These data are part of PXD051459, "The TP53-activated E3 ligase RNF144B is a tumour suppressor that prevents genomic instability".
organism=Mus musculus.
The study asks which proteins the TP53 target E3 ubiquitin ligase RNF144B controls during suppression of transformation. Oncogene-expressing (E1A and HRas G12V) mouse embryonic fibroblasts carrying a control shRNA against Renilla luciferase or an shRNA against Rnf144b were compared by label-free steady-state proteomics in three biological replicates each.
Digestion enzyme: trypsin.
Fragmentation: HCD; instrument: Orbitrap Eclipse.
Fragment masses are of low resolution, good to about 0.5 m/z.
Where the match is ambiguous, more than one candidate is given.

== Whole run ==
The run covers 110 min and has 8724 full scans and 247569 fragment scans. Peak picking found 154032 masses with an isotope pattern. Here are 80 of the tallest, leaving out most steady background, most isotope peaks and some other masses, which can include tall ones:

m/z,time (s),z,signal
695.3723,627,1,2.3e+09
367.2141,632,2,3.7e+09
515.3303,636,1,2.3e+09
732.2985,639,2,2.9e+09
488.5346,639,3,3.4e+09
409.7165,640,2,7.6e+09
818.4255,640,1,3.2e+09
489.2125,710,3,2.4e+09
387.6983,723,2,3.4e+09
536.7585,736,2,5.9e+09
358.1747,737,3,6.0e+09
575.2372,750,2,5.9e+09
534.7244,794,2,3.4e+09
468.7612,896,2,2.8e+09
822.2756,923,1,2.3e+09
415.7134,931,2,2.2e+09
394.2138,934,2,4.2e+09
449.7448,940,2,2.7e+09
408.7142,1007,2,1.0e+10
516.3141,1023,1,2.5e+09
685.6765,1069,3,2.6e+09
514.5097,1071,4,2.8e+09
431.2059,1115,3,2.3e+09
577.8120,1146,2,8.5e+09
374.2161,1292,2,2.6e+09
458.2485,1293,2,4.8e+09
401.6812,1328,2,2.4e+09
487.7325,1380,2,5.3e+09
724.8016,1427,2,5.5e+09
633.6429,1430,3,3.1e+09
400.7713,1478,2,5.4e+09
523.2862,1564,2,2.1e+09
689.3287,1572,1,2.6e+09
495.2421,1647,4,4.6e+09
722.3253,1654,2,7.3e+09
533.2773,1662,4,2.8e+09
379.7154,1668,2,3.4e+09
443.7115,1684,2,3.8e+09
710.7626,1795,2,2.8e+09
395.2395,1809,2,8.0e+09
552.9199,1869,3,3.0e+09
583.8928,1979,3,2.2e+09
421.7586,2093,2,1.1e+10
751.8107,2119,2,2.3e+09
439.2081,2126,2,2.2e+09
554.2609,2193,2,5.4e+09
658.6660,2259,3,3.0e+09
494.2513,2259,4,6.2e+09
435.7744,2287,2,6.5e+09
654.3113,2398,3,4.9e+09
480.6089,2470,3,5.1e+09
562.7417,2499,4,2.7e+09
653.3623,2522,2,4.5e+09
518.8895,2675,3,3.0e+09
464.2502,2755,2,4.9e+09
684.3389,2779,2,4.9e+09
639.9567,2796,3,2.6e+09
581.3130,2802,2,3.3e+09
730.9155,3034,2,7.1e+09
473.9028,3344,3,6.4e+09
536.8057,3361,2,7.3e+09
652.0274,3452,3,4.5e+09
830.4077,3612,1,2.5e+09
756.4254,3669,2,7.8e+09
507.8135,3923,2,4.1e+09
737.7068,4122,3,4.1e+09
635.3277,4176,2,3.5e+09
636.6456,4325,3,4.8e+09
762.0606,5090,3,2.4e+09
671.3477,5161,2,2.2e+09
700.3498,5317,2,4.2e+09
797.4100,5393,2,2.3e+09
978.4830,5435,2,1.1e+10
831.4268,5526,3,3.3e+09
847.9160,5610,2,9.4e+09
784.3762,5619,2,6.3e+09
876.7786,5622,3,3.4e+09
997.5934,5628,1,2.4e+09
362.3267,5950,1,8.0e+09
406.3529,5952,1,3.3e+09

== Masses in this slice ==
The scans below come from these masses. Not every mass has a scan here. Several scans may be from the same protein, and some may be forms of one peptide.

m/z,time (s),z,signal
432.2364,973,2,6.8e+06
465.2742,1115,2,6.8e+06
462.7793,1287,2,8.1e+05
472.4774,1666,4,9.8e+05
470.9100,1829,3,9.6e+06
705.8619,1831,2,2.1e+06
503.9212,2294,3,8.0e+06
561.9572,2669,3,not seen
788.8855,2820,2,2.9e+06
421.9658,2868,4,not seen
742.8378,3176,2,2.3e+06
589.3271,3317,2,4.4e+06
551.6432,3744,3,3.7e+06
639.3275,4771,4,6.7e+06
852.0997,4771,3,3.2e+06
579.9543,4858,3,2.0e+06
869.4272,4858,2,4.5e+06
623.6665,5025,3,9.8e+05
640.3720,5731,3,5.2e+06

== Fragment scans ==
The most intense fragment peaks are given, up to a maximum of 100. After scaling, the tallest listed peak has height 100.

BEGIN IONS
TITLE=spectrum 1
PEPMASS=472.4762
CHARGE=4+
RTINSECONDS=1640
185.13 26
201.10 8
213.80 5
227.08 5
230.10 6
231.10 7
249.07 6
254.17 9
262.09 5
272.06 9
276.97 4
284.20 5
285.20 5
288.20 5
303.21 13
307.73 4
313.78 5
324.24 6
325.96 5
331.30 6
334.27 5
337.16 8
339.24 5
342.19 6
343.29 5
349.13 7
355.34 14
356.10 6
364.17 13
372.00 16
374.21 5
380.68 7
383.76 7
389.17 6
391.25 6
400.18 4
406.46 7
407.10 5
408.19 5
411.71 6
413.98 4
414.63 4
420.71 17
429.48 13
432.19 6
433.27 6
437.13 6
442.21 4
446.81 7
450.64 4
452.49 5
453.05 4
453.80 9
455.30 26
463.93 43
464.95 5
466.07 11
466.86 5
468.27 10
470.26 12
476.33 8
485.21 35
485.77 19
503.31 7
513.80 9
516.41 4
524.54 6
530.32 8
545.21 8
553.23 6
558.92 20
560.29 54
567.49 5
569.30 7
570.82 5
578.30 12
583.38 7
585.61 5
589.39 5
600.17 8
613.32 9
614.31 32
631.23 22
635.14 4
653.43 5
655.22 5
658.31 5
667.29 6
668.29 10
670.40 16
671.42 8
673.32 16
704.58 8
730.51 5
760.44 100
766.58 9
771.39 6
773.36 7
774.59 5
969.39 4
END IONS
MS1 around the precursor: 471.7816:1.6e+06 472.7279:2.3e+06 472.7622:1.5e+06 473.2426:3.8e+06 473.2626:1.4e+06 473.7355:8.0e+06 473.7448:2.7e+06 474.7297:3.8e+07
Possible peptides:
  RC[+57.0215]HDGTLEFTSIDAHK 99%
Protein: Serine/threonine-protein kinase VRK1 (Vrk1, Q80X41)
Assignments: 284.20 (y2); 337.16 (y3-H2O); 355.34 (y3); 364.17 (b6 2+); 420.71 (b7 2+); 468.27 (p-H2O 4+); 470.26 (y4); 476.33 (b8-H2O 2+); 485.21 (b8 2+); 558.92 (b9 2+); 569.30 (b4); 583.38 (y5); 631.23 (y11 2+); 670.40 (y6); 671.42 (y6 M+1); 771.39 (y7); 969.39 (b8)

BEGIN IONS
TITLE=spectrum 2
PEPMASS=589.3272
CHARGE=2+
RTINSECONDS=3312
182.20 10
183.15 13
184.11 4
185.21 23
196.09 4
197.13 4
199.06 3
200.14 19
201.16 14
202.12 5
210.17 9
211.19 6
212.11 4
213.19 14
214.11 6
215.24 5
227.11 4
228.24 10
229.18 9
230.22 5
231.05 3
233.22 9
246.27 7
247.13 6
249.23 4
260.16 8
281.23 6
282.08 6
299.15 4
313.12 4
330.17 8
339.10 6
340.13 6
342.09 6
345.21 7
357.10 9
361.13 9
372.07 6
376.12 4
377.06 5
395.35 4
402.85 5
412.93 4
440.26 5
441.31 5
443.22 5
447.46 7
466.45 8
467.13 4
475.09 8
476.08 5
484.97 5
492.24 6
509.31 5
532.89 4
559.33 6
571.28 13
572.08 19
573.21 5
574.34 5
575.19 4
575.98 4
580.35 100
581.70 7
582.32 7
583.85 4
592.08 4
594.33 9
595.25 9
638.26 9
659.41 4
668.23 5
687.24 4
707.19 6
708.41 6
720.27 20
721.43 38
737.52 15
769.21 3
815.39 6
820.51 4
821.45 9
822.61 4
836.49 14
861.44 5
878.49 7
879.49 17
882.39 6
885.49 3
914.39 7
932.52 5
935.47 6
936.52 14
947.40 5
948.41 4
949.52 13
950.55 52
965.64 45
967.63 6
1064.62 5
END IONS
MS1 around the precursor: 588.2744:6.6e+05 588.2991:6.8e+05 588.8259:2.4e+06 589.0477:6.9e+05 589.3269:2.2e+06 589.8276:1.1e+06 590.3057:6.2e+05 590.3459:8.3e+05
Possible peptides:
  LVEVVEFQSK 80%
Protein: 40S small subunit processome assembly factor 1 (Fsaf1, Q8CIL4), if the peptide is right
Assignments: 185.21 (a2); 213.19 (b2); 342.09 (b3); 345.21 (y3-NH3); 492.24 (y4-NH3); 509.31 (y4); 580.35 (p-H2O 2+); 638.26 (y5); 737.52 (y6); 836.49 (y7); 965.64 (y8); 1064.62 (y9)

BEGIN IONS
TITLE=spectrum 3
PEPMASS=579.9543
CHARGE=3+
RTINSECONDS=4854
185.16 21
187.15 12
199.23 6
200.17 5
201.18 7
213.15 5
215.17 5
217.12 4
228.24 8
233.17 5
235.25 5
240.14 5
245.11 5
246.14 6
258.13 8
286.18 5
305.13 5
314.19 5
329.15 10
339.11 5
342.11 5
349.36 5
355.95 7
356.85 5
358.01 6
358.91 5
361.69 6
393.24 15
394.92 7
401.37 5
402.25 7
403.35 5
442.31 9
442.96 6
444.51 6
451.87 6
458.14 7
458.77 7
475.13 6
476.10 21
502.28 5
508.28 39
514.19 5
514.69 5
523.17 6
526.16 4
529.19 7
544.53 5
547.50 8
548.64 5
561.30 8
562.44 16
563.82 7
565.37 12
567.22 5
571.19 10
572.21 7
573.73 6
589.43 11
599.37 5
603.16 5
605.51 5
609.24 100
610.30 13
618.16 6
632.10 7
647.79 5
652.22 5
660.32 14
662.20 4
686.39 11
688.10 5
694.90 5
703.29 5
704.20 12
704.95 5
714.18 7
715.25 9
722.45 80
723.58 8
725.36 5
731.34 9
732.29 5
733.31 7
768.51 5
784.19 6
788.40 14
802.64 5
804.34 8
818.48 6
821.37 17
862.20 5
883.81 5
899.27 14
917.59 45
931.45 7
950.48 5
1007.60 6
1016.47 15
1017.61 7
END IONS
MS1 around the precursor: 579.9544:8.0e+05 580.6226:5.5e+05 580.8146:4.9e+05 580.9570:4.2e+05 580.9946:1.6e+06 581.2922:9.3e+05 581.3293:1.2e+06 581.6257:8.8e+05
Possible peptides:
  LAEQFAAGEVLTDMSR 99%
Protein: Serine/threonine-protein kinase VRK1 (Vrk1, Q80X41)
Assignments: 185.16 (b2); 314.19 (b3); 393.24 (y3); 442.31 (b4); 476.10 (y8 2+); 508.28 (y4); 561.30 (a5); 565.37 (b11 2+); 571.19 (b5-H2O); 589.43 (b5); 609.24 (y5); 610.30 (y5 M+1); 660.32 (b6); 722.45 (y6); 723.58 (y6 M+1); 731.34 (b7); 732.29 (b7 M+1); 788.40 (b8); 821.37 (y7); 917.59 (b9); 950.48 (y8); 1007.60 (y9); 1016.47 (b10); 1017.61 (b10 M+1)

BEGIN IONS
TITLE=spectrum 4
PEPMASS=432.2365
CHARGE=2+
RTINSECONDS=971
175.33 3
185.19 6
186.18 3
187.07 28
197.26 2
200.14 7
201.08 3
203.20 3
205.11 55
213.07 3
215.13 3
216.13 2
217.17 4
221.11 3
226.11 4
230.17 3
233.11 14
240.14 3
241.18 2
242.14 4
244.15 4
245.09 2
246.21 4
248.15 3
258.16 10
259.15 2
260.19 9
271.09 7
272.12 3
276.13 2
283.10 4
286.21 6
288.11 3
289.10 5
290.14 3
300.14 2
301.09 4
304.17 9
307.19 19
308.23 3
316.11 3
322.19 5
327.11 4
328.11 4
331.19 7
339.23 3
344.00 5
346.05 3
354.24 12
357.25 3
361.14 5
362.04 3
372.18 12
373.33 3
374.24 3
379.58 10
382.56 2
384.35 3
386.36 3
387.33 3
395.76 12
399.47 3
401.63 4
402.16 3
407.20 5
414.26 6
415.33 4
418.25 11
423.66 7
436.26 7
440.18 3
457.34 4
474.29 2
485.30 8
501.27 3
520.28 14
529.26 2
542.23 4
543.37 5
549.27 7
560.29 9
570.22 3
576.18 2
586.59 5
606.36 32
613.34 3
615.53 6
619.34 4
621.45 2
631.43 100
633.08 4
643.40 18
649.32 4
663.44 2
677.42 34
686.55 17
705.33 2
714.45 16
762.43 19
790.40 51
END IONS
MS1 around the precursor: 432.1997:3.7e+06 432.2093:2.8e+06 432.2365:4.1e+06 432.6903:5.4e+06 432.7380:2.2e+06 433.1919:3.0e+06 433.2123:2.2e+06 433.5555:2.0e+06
Possible peptides:
  TMAQTAIK 60%
Protein: CUGBP Elav-like family member 1 (Celf1, P28659), if the peptide is right
Assignments: 205.11 (a2); 215.13 (b2-H2O); 233.11 (b2); 260.19 (y2); 276.13 (a3); 286.21 (b3-H2O); 304.17 (b3); 307.19 (y6-H2O 2+); 331.19 (y3); 543.37 (y5-NH3); 560.29 (y5); 613.34 (y6-H2O); 631.43 (y6); 762.43 (y7)

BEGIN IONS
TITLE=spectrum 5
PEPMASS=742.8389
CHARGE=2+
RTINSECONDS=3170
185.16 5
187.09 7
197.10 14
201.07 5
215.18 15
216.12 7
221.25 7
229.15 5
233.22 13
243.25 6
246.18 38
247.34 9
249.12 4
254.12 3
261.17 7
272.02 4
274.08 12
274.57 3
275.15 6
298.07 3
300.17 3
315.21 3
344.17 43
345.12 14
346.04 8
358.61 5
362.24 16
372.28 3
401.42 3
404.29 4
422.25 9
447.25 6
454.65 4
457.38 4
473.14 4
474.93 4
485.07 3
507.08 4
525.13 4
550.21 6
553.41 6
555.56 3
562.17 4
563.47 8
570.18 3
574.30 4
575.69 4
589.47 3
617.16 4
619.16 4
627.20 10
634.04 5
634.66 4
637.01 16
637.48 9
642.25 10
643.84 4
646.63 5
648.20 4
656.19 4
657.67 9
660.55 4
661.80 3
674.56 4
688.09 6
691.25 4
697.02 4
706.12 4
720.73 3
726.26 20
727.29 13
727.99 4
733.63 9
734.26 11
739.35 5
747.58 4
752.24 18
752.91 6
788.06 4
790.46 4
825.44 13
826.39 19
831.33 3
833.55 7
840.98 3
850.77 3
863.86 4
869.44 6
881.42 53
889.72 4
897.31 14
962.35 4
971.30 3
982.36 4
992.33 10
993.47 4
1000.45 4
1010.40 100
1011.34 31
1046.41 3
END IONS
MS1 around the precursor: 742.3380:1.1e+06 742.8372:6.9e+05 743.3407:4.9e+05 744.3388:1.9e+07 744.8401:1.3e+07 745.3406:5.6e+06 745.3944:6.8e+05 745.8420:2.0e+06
Possible peptides:
  LTFLEEDSQSC[+57.0215]R 99%
Protein: MMS19 nucleotide excision repair protein homolog (Mms19, Q9D071)
Assignments: 187.09 (a2); 197.10 (b2-H2O); 215.18 (b2); 344.17 (b3-H2O); 362.24 (b3); 422.25 (y3); 447.25 (a4); 457.38 (b4-H2O); 550.21 (y4); 637.48 (y5); 752.24 (y6); 881.42 (y7); 992.33 (y8-H2O); 1010.40 (y8); 1011.34 (y8 M+1)

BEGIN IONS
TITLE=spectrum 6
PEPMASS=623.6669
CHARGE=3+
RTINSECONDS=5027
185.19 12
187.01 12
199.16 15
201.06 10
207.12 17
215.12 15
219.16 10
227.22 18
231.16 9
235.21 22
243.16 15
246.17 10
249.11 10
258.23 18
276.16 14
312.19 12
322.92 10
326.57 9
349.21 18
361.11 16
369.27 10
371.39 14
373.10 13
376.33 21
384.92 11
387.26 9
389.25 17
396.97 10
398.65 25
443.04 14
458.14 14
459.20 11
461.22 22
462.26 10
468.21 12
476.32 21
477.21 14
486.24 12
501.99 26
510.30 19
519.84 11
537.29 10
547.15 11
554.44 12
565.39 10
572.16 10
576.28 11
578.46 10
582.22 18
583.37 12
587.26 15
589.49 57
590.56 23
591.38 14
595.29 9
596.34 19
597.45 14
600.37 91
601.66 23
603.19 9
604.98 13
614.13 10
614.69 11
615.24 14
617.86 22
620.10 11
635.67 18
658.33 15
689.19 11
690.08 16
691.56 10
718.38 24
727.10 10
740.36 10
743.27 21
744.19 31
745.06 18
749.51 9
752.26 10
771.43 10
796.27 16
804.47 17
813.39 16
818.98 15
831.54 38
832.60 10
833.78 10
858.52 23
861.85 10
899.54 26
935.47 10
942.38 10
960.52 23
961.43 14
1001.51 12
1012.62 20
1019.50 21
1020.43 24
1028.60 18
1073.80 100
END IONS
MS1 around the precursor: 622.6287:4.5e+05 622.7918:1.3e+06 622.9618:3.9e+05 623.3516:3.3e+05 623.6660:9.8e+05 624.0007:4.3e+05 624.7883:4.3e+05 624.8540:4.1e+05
Possible peptides:
  PLTSSNPVLELELAEEK 99%
Protein: Pre-mRNA-splicing factor 18 (Prpf18, Q8BM39)
Assignments: 258.23 (y2-H2O); 276.16 (y2); 312.19 (b3); 387.26 (y3-H2O); 476.32 (y4); 486.24 (b5); 519.84 (b10 2+); 589.49 (y5); 590.56 (y5 M+1); 600.37 (b6); 635.67 (y11 2+); 718.38 (y6); 831.54 (y7); 832.60 (y7 M+1); 960.52 (y8); 961.43 (y8 M+1); 1073.80 (y9)

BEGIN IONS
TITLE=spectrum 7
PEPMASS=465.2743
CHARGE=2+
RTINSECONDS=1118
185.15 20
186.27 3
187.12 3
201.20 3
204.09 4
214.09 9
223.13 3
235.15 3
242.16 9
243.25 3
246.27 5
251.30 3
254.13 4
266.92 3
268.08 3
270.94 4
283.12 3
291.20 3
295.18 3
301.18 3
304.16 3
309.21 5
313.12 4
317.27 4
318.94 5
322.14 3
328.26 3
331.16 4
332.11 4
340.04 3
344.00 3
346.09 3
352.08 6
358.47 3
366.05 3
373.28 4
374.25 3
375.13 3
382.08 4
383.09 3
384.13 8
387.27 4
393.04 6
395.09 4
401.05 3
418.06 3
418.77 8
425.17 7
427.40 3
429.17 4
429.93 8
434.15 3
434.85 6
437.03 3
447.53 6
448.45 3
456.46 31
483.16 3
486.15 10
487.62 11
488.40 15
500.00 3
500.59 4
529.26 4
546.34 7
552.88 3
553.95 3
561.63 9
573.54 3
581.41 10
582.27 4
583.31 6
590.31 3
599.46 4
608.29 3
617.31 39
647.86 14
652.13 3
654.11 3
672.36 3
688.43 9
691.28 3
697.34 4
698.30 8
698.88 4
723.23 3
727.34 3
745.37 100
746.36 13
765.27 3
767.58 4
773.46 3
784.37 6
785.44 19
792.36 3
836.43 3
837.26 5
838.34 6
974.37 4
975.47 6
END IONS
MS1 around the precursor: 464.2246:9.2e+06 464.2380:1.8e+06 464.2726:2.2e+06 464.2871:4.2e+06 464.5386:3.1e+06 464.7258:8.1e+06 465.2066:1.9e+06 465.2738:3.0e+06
Possible peptides:
  ALGAAQATVK 99%
Protein: Prefoldin subunit 5 (Pfdn5, Q9WU28)
Assignments: 185.15 (b2); 214.09 (a3); 242.16 (b3); 246.27 (y2); 295.18 (b4-H2O); 313.12 (b4); 384.13 (b5); 456.46 (p-H2O 2+); 546.34 (y5); 583.31 (b7); 617.31 (y6); 688.43 (y7); 745.37 (y8); 746.36 (y8 M+1)

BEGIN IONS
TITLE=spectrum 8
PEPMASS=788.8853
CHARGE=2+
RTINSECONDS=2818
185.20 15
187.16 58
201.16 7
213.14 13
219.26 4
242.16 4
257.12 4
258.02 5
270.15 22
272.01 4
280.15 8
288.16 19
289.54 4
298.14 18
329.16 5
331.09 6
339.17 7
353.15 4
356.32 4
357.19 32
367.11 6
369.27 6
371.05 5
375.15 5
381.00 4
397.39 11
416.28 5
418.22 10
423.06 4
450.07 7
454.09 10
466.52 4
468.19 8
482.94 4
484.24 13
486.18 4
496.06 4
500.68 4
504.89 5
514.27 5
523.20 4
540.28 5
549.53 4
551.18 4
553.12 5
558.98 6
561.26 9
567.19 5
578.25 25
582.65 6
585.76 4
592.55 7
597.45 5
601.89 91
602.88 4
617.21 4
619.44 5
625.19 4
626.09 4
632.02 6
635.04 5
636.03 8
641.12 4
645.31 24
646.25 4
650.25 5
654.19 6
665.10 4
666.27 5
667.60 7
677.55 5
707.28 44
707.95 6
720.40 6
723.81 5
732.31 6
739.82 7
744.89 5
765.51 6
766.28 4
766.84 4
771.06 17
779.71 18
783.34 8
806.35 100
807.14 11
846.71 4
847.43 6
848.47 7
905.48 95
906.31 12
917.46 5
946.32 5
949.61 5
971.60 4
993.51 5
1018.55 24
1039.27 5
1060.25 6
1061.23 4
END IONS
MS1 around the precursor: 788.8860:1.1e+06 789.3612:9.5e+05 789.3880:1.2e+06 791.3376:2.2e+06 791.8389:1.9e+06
Possible peptides:
  SVTSPSLVVEC[+57.0215]GGER 99%
Protein: Myoferlin (Myof, Q69ZN7)
Assignments: 187.16 (b2); 270.15 (b3-H2O); 288.16 (b3); 357.19 (b4-H2O); 375.15 (b4); 418.22 (y4); 561.26 (y5-NH3); 578.25 (y5); 601.89 (y11 2+); 645.31 (y12 2+); 707.28 (y6); 779.71 (p-H2O 2+); 806.35 (y7); 905.48 (y8); 906.31 (y8 M+1); 1018.55 (y9)

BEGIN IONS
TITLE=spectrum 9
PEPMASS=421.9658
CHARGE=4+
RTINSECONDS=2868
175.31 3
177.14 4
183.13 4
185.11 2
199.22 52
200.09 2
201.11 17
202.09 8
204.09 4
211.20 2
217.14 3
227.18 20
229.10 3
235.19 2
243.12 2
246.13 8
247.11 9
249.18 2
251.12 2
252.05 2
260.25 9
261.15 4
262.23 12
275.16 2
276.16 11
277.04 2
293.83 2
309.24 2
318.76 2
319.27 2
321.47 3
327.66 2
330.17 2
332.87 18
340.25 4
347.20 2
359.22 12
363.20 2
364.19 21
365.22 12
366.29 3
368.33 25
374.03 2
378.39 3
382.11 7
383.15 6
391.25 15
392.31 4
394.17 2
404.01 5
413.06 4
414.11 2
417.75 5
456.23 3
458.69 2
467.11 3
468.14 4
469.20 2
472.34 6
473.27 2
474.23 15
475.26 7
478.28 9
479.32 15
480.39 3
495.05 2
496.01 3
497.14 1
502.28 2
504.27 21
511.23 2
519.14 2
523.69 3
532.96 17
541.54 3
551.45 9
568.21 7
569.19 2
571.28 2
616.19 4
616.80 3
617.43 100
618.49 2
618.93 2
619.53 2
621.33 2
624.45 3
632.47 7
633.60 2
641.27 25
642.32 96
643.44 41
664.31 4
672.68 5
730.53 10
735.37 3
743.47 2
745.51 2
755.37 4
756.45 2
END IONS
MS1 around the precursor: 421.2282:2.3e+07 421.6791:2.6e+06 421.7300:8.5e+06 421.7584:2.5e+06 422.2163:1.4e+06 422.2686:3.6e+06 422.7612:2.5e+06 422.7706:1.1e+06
Possible peptides:
  RGEAHLAVN[+0.9840]DFDLAR 85%
Protein: Peptidyl-prolyl cis-trans isomerase FKBP4 (Fkbp4, P30416)
Assignments: 246.13 (y2); 276.16 (b5 2+); 332.87 (b6 2+); 359.22 (y3); 368.33 (b7 2+); 474.23 (y4); 532.96 (b10 2+); 551.45 (b5); 621.33 (y5); 664.31 (b6); 735.37 (b7)

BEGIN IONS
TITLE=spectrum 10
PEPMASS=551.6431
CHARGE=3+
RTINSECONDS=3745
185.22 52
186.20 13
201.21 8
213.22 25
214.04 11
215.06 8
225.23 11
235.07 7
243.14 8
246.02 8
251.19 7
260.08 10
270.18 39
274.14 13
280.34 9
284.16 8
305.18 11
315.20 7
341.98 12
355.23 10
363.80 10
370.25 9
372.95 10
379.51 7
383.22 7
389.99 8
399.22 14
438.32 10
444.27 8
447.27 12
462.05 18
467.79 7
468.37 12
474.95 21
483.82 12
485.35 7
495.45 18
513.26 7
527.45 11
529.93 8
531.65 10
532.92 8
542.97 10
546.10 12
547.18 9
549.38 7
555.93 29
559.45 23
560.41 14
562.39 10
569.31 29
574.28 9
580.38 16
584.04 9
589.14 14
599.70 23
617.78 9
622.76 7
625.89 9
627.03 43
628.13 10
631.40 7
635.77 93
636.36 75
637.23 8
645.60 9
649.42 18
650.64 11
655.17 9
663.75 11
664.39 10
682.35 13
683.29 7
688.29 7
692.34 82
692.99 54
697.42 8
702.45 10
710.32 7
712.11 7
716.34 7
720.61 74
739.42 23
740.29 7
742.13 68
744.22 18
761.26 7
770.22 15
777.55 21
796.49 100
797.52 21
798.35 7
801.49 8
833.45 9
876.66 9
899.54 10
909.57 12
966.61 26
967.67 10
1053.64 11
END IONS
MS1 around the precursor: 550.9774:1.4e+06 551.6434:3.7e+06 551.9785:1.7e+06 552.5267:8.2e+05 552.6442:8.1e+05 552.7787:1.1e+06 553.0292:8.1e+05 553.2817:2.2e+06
Possible peptides:
  VAVIC[+57.0215]GSGLGGLTAHLK 99%
Protein: Purine nucleoside phosphorylase (Pnp, P23492)
Assignments: 243.14 (y2-NH3); 270.18 (b3); 355.23 (a4); 372.95 (b8 2+); 383.22 (b4); 399.22 (y8 2+); 468.37 (y4); 483.82 (y10 2+); 527.45 (y11 2+); 542.97 (b12 2+); 555.93 (y12 2+); 569.31 (y5); 635.77 (y13 2+); 664.39 (y6-H2O); 682.35 (y6); 683.29 (y6 M+1); 692.34 (y14 2+); 697.42 (b15 2+); 739.42 (y7); 740.29 (y7 M+1); 742.13 (y15 2+); 777.55 (y16 2+); 796.49 (y8); 797.52 (y8 M+1); 909.57 (y9); 966.61 (y10); 967.67 (y10 M+1); 1053.64 (y11)

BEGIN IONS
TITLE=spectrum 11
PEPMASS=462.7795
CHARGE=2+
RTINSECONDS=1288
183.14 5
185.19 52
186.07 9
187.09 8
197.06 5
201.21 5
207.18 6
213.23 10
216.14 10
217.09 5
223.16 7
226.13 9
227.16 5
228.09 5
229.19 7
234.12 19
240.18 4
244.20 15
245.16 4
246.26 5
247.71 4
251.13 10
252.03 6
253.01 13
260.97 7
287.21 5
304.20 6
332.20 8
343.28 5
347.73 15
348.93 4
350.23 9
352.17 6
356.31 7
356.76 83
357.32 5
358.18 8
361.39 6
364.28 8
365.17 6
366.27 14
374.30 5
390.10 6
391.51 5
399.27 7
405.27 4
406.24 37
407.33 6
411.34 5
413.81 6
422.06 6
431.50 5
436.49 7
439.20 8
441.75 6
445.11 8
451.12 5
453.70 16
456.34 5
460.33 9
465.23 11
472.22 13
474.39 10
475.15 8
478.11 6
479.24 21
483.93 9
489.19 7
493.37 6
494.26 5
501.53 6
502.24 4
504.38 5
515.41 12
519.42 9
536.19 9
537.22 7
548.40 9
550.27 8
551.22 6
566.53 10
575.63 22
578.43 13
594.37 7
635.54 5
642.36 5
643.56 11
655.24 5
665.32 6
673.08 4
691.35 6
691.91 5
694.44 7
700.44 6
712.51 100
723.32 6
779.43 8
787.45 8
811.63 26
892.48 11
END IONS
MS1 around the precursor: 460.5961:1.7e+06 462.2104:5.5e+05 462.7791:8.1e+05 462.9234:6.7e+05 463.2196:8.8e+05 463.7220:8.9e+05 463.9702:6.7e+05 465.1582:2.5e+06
Possible peptides:
  IVHDLISK 99%
Protein: MMS19 nucleotide excision repair protein homolog (Mms19, Q9D071)
Assignments: 185.19 (a2); 213.23 (b2); 216.14 (y2-H2O); 234.12 (y2); 332.20 (b3-H2O); 350.23 (b3); 356.76 (y6 2+); 406.24 (y7 2+); 453.70 (p-H2O 2+); 460.33 (y4); 465.23 (b4); 575.63 (y5); 578.43 (b5); 691.35 (b6); 694.44 (y6-H2O); 712.51 (y6); 811.63 (y7)

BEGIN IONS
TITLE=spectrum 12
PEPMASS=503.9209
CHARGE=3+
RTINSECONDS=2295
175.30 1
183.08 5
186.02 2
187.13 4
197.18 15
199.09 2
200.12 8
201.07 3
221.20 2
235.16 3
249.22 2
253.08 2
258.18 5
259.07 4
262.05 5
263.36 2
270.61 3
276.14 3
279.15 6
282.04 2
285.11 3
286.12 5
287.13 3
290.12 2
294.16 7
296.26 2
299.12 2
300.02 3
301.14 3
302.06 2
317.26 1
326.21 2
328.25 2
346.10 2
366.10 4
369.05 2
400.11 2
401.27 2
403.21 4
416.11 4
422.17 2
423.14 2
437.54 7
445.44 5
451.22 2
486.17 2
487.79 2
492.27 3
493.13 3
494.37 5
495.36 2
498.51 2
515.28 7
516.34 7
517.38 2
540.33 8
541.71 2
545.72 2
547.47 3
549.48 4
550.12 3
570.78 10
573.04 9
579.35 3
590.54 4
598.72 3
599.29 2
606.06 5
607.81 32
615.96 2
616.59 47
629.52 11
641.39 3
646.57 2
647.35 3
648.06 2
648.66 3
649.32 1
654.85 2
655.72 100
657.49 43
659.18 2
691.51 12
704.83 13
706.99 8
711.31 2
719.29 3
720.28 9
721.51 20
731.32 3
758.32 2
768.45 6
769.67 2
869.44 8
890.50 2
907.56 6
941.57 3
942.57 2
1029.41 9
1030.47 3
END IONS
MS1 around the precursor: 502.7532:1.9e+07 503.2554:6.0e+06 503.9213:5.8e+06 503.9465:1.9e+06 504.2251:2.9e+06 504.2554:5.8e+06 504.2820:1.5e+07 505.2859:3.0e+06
Possible peptides:
  PVVGQC[+57.0215]TIDHLDR 99%
Protein: Myoferlin (Myof, Q69ZN7)
Assignments: 197.18 (b2); 290.12 (y2); 296.26 (b3); 403.21 (y3); 515.28 (y8 2+); 540.33 (y4); 579.35 (y9 2+); 607.81 (y10 2+); 641.39 (b6); 657.49 (y11 2+); 706.99 (y12 2+); 768.45 (y6); 869.44 (y7); 1029.41 (y8); 1030.47 (y8 M+1)

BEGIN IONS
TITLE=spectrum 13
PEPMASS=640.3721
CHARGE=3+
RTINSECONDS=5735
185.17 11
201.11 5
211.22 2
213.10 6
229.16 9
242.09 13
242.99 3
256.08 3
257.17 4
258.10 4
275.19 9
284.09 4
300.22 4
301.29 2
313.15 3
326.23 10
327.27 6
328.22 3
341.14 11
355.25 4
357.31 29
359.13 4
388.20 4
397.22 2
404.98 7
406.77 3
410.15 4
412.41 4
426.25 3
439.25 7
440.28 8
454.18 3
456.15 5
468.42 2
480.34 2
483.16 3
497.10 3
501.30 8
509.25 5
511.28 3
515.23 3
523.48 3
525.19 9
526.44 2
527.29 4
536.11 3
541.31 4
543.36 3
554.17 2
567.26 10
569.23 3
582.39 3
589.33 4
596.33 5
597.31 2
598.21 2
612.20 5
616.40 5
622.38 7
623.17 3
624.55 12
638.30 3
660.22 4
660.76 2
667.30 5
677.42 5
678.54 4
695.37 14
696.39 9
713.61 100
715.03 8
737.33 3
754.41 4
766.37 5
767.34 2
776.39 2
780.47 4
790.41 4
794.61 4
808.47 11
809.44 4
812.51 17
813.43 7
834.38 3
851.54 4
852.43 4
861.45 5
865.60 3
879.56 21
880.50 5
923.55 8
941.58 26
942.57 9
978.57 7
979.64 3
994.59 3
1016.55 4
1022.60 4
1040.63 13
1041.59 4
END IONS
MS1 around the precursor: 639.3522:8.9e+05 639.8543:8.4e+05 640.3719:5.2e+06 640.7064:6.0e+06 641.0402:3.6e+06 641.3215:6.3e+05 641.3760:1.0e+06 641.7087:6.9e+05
Possible peptides:
  ALGLGPWLAVEVPDLIQK 99%
Protein: Ubiquitin-fold modifier-conjugating enzyme 1 (Ufc1, Q9CR09)
Assignments: 185.17 (b2); 242.09 (b3); 275.19 (y2); 355.25 (b4); 357.31 (y6 2+); 388.20 (y3); 440.28 (b9 2+); 501.30 (y4); 509.25 (b6); 616.40 (y5); 677.42 (b7-H2O); 695.37 (b7); 713.61 (y6); 808.47 (b8); 809.44 (b8 M+1); 812.51 (y7); 813.43 (y7 M+1); 879.56 (b9); 880.50 (b9 M+1); 923.55 (y8-H2O); 941.58 (y8); 942.57 (y8 M+1); 978.57 (b10); 979.64 (b10 M+1); 1040.63 (y9); 1041.59 (y9 M+1)

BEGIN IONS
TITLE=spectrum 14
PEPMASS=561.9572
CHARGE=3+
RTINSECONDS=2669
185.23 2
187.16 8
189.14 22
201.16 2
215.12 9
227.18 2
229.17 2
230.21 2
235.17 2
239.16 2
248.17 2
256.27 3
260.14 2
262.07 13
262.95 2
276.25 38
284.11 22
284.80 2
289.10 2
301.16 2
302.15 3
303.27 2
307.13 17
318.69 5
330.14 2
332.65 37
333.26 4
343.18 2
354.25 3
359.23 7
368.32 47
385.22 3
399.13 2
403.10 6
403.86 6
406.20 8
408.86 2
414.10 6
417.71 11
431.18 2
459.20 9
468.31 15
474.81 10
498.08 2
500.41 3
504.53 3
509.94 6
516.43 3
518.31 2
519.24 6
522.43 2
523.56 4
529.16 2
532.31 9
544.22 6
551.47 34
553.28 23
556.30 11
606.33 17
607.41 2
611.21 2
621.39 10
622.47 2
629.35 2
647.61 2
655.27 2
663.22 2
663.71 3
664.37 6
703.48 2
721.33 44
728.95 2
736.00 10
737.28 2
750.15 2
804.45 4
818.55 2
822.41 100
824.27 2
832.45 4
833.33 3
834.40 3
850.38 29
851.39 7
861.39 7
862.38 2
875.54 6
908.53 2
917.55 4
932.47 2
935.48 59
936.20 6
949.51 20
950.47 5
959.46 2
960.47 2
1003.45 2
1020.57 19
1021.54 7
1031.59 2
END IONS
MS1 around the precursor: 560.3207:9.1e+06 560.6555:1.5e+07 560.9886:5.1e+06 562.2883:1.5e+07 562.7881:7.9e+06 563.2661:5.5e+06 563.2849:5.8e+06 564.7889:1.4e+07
Compared with scan 9, this peptide measures about 0.98 Da lighter. Shared peaks include that scan's b5, b5 2+, b6, b6 2+, b7 2+ and y5.
Possible peptides:
  RGEAHLAVNDFDLAR 99%
Protein: Peptidyl-prolyl cis-trans isomerase FKBP4 (Fkbp4, P30416)
Assignments: 276.25 (b5 2+); 332.65 (b6 2+); 343.18 (b3); 368.32 (b7 2+); 417.71 (b8 2+); 474.81 (b9 2+); 532.31 (b10 2+); 551.47 (b5); 556.30 (p-H2O 3+); 621.39 (y5); 622.47 (y5 M+1); 664.37 (b6); 736.00 (y13 2+); 832.45 (y7-H2O); 850.38 (y7); 851.39 (y7 M+1); 949.51 (y8); 950.47 (y8 M+1); 1020.57 (y9); 1021.54 (y9 M+1)

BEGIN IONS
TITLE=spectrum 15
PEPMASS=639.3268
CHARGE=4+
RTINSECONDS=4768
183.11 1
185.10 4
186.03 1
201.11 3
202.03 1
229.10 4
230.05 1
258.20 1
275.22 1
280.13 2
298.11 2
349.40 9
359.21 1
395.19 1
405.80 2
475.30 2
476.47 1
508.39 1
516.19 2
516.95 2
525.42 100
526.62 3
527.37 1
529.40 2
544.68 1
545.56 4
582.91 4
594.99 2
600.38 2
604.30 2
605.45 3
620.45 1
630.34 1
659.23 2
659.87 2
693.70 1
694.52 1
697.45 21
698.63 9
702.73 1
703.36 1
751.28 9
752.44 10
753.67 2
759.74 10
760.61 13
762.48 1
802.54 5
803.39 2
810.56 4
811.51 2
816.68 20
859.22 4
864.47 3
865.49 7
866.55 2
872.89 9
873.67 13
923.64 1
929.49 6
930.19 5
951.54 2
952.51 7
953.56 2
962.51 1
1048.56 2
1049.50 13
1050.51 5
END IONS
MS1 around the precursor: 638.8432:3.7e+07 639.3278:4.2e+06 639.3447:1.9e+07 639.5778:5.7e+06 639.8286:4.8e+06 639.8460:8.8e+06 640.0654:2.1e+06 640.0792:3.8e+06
Possible peptides:
  RDRDNDSDDVESNLLLPAGIALR 99%
Protein: Myoferlin (Myof, Q69ZN7)
Assignments: 349.40 (y7 2+); 525.42 (b4-H2O); 529.40 (y5); 594.99 (b10 2+); 659.23 (b11 2+); 697.45 (y7); 698.63 (y7 M+1); 751.28 (b13-NH3 2+ or b13-H2O 2+); 759.74 (b13 2+); 810.56 (y8); 811.51 (y8 M+1); 816.68 (b14 2+); 859.22 (b7); 872.89 (b15 2+); 929.49 (b16 2+)

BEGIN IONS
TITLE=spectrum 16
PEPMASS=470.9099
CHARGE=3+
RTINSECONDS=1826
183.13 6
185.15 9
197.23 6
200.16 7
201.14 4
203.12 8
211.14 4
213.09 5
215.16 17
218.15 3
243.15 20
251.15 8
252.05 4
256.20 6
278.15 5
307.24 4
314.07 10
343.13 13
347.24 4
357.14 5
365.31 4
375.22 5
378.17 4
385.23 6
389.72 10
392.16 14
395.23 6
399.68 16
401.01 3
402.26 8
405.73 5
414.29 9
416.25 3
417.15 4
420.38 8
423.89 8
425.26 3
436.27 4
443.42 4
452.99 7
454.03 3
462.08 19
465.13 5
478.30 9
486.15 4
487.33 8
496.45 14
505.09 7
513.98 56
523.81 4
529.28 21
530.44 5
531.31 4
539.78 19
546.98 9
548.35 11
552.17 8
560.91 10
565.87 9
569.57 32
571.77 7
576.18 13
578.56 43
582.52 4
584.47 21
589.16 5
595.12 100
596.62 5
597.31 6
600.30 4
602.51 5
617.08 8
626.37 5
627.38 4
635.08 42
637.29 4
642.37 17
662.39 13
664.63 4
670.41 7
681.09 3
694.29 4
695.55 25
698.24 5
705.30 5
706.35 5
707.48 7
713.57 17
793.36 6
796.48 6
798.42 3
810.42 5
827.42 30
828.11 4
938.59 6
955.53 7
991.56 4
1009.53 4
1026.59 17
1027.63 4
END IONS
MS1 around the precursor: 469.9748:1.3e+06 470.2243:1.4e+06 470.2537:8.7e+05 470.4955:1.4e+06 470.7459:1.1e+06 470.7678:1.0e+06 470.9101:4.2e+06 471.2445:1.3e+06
Possible peptides:
  AALEAQNALHNMK 99%
Protein: CUGBP Elav-like family member 1 (Celf1, P28659)
Assignments: 256.20 (b3); 278.15 (y2); 343.13 (y9 3+); 375.22 (y3-NH3); 392.16 (y3); 414.29 (y7 2+); 478.30 (y8 2+); 513.98 (y9 2+); 529.28 (y4); 530.44 (y4 M+1); 578.56 (y10 2+); 584.47 (b6); 635.08 (y11 2+); 642.37 (y5); 827.42 (y7); 955.53 (y8); 1026.59 (y9); 1027.63 (y9 M+1)

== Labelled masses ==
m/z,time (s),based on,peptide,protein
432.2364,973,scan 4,TMAQTAIK (uncertain),"Celf1, if the peptide is right"
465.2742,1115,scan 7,ALGAAQATVK,Pfdn5
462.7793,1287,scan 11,IVHDLISK,Mms19
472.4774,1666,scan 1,RC[+57.0215]HDGTLEFTSIDAHK,Vrk1
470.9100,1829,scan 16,AALEAQNALHNMK,Celf1
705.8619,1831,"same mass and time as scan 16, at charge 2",AALEAQNALHNMK,Celf1
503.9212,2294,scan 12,PVVGQC[+57.0215]TIDHLDR,Myof
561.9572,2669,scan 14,RGEAHLAVNDFDLAR,Fkbp4
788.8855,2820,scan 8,SVTSPSLVVEC[+57.0215]GGER,Myof
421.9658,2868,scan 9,RGEAHLAVN[+0.9840]DFDLAR,Fkbp4
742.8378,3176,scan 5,LTFLEEDSQSC[+57.0215]R,Mms19
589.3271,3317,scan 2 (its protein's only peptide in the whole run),LVEVVEFQSK (uncertain),"Fsaf1, if the peptide is right (rests on one peptide)"
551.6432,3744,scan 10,VAVIC[+57.0215]GSGLGGLTAHLK,Pnp
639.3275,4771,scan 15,RDRDNDSDDVESNLLLPAGIALR,Myof
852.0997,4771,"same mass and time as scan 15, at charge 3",RDRDNDSDDVESNLLLPAGIALR,Myof
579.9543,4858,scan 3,LAEQFAAGEVLTDMSR,Vrk1
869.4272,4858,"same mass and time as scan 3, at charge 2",LAEQFAAGEVLTDMSR,Vrk1
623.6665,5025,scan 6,PLTSSNPVLELELAEEK,Prpf18
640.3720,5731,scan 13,ALGLGPWLAVEVPDLIQK,Ufc1

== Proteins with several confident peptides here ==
- Scans 1 and 3: 2 peptides of Serine/threonine-protein kinase VRK1 (Vrk1, Q80X41). These scans cover residues 19-34 and 219-234 of its 440 residues.
- Scans 5 and 11: 2 peptides of MMS19 nucleotide excision repair protein homolog (Mms19, Q9D071). These scans cover residues 197-204 and 493-504 of its 1031 residues.
- Scans 8, 12 and 15: 3 peptides of Myoferlin (Myof, Q69ZN7). These scans cover residues 334-356, 1310-1324 and 1374-1386 of its 2048 residues.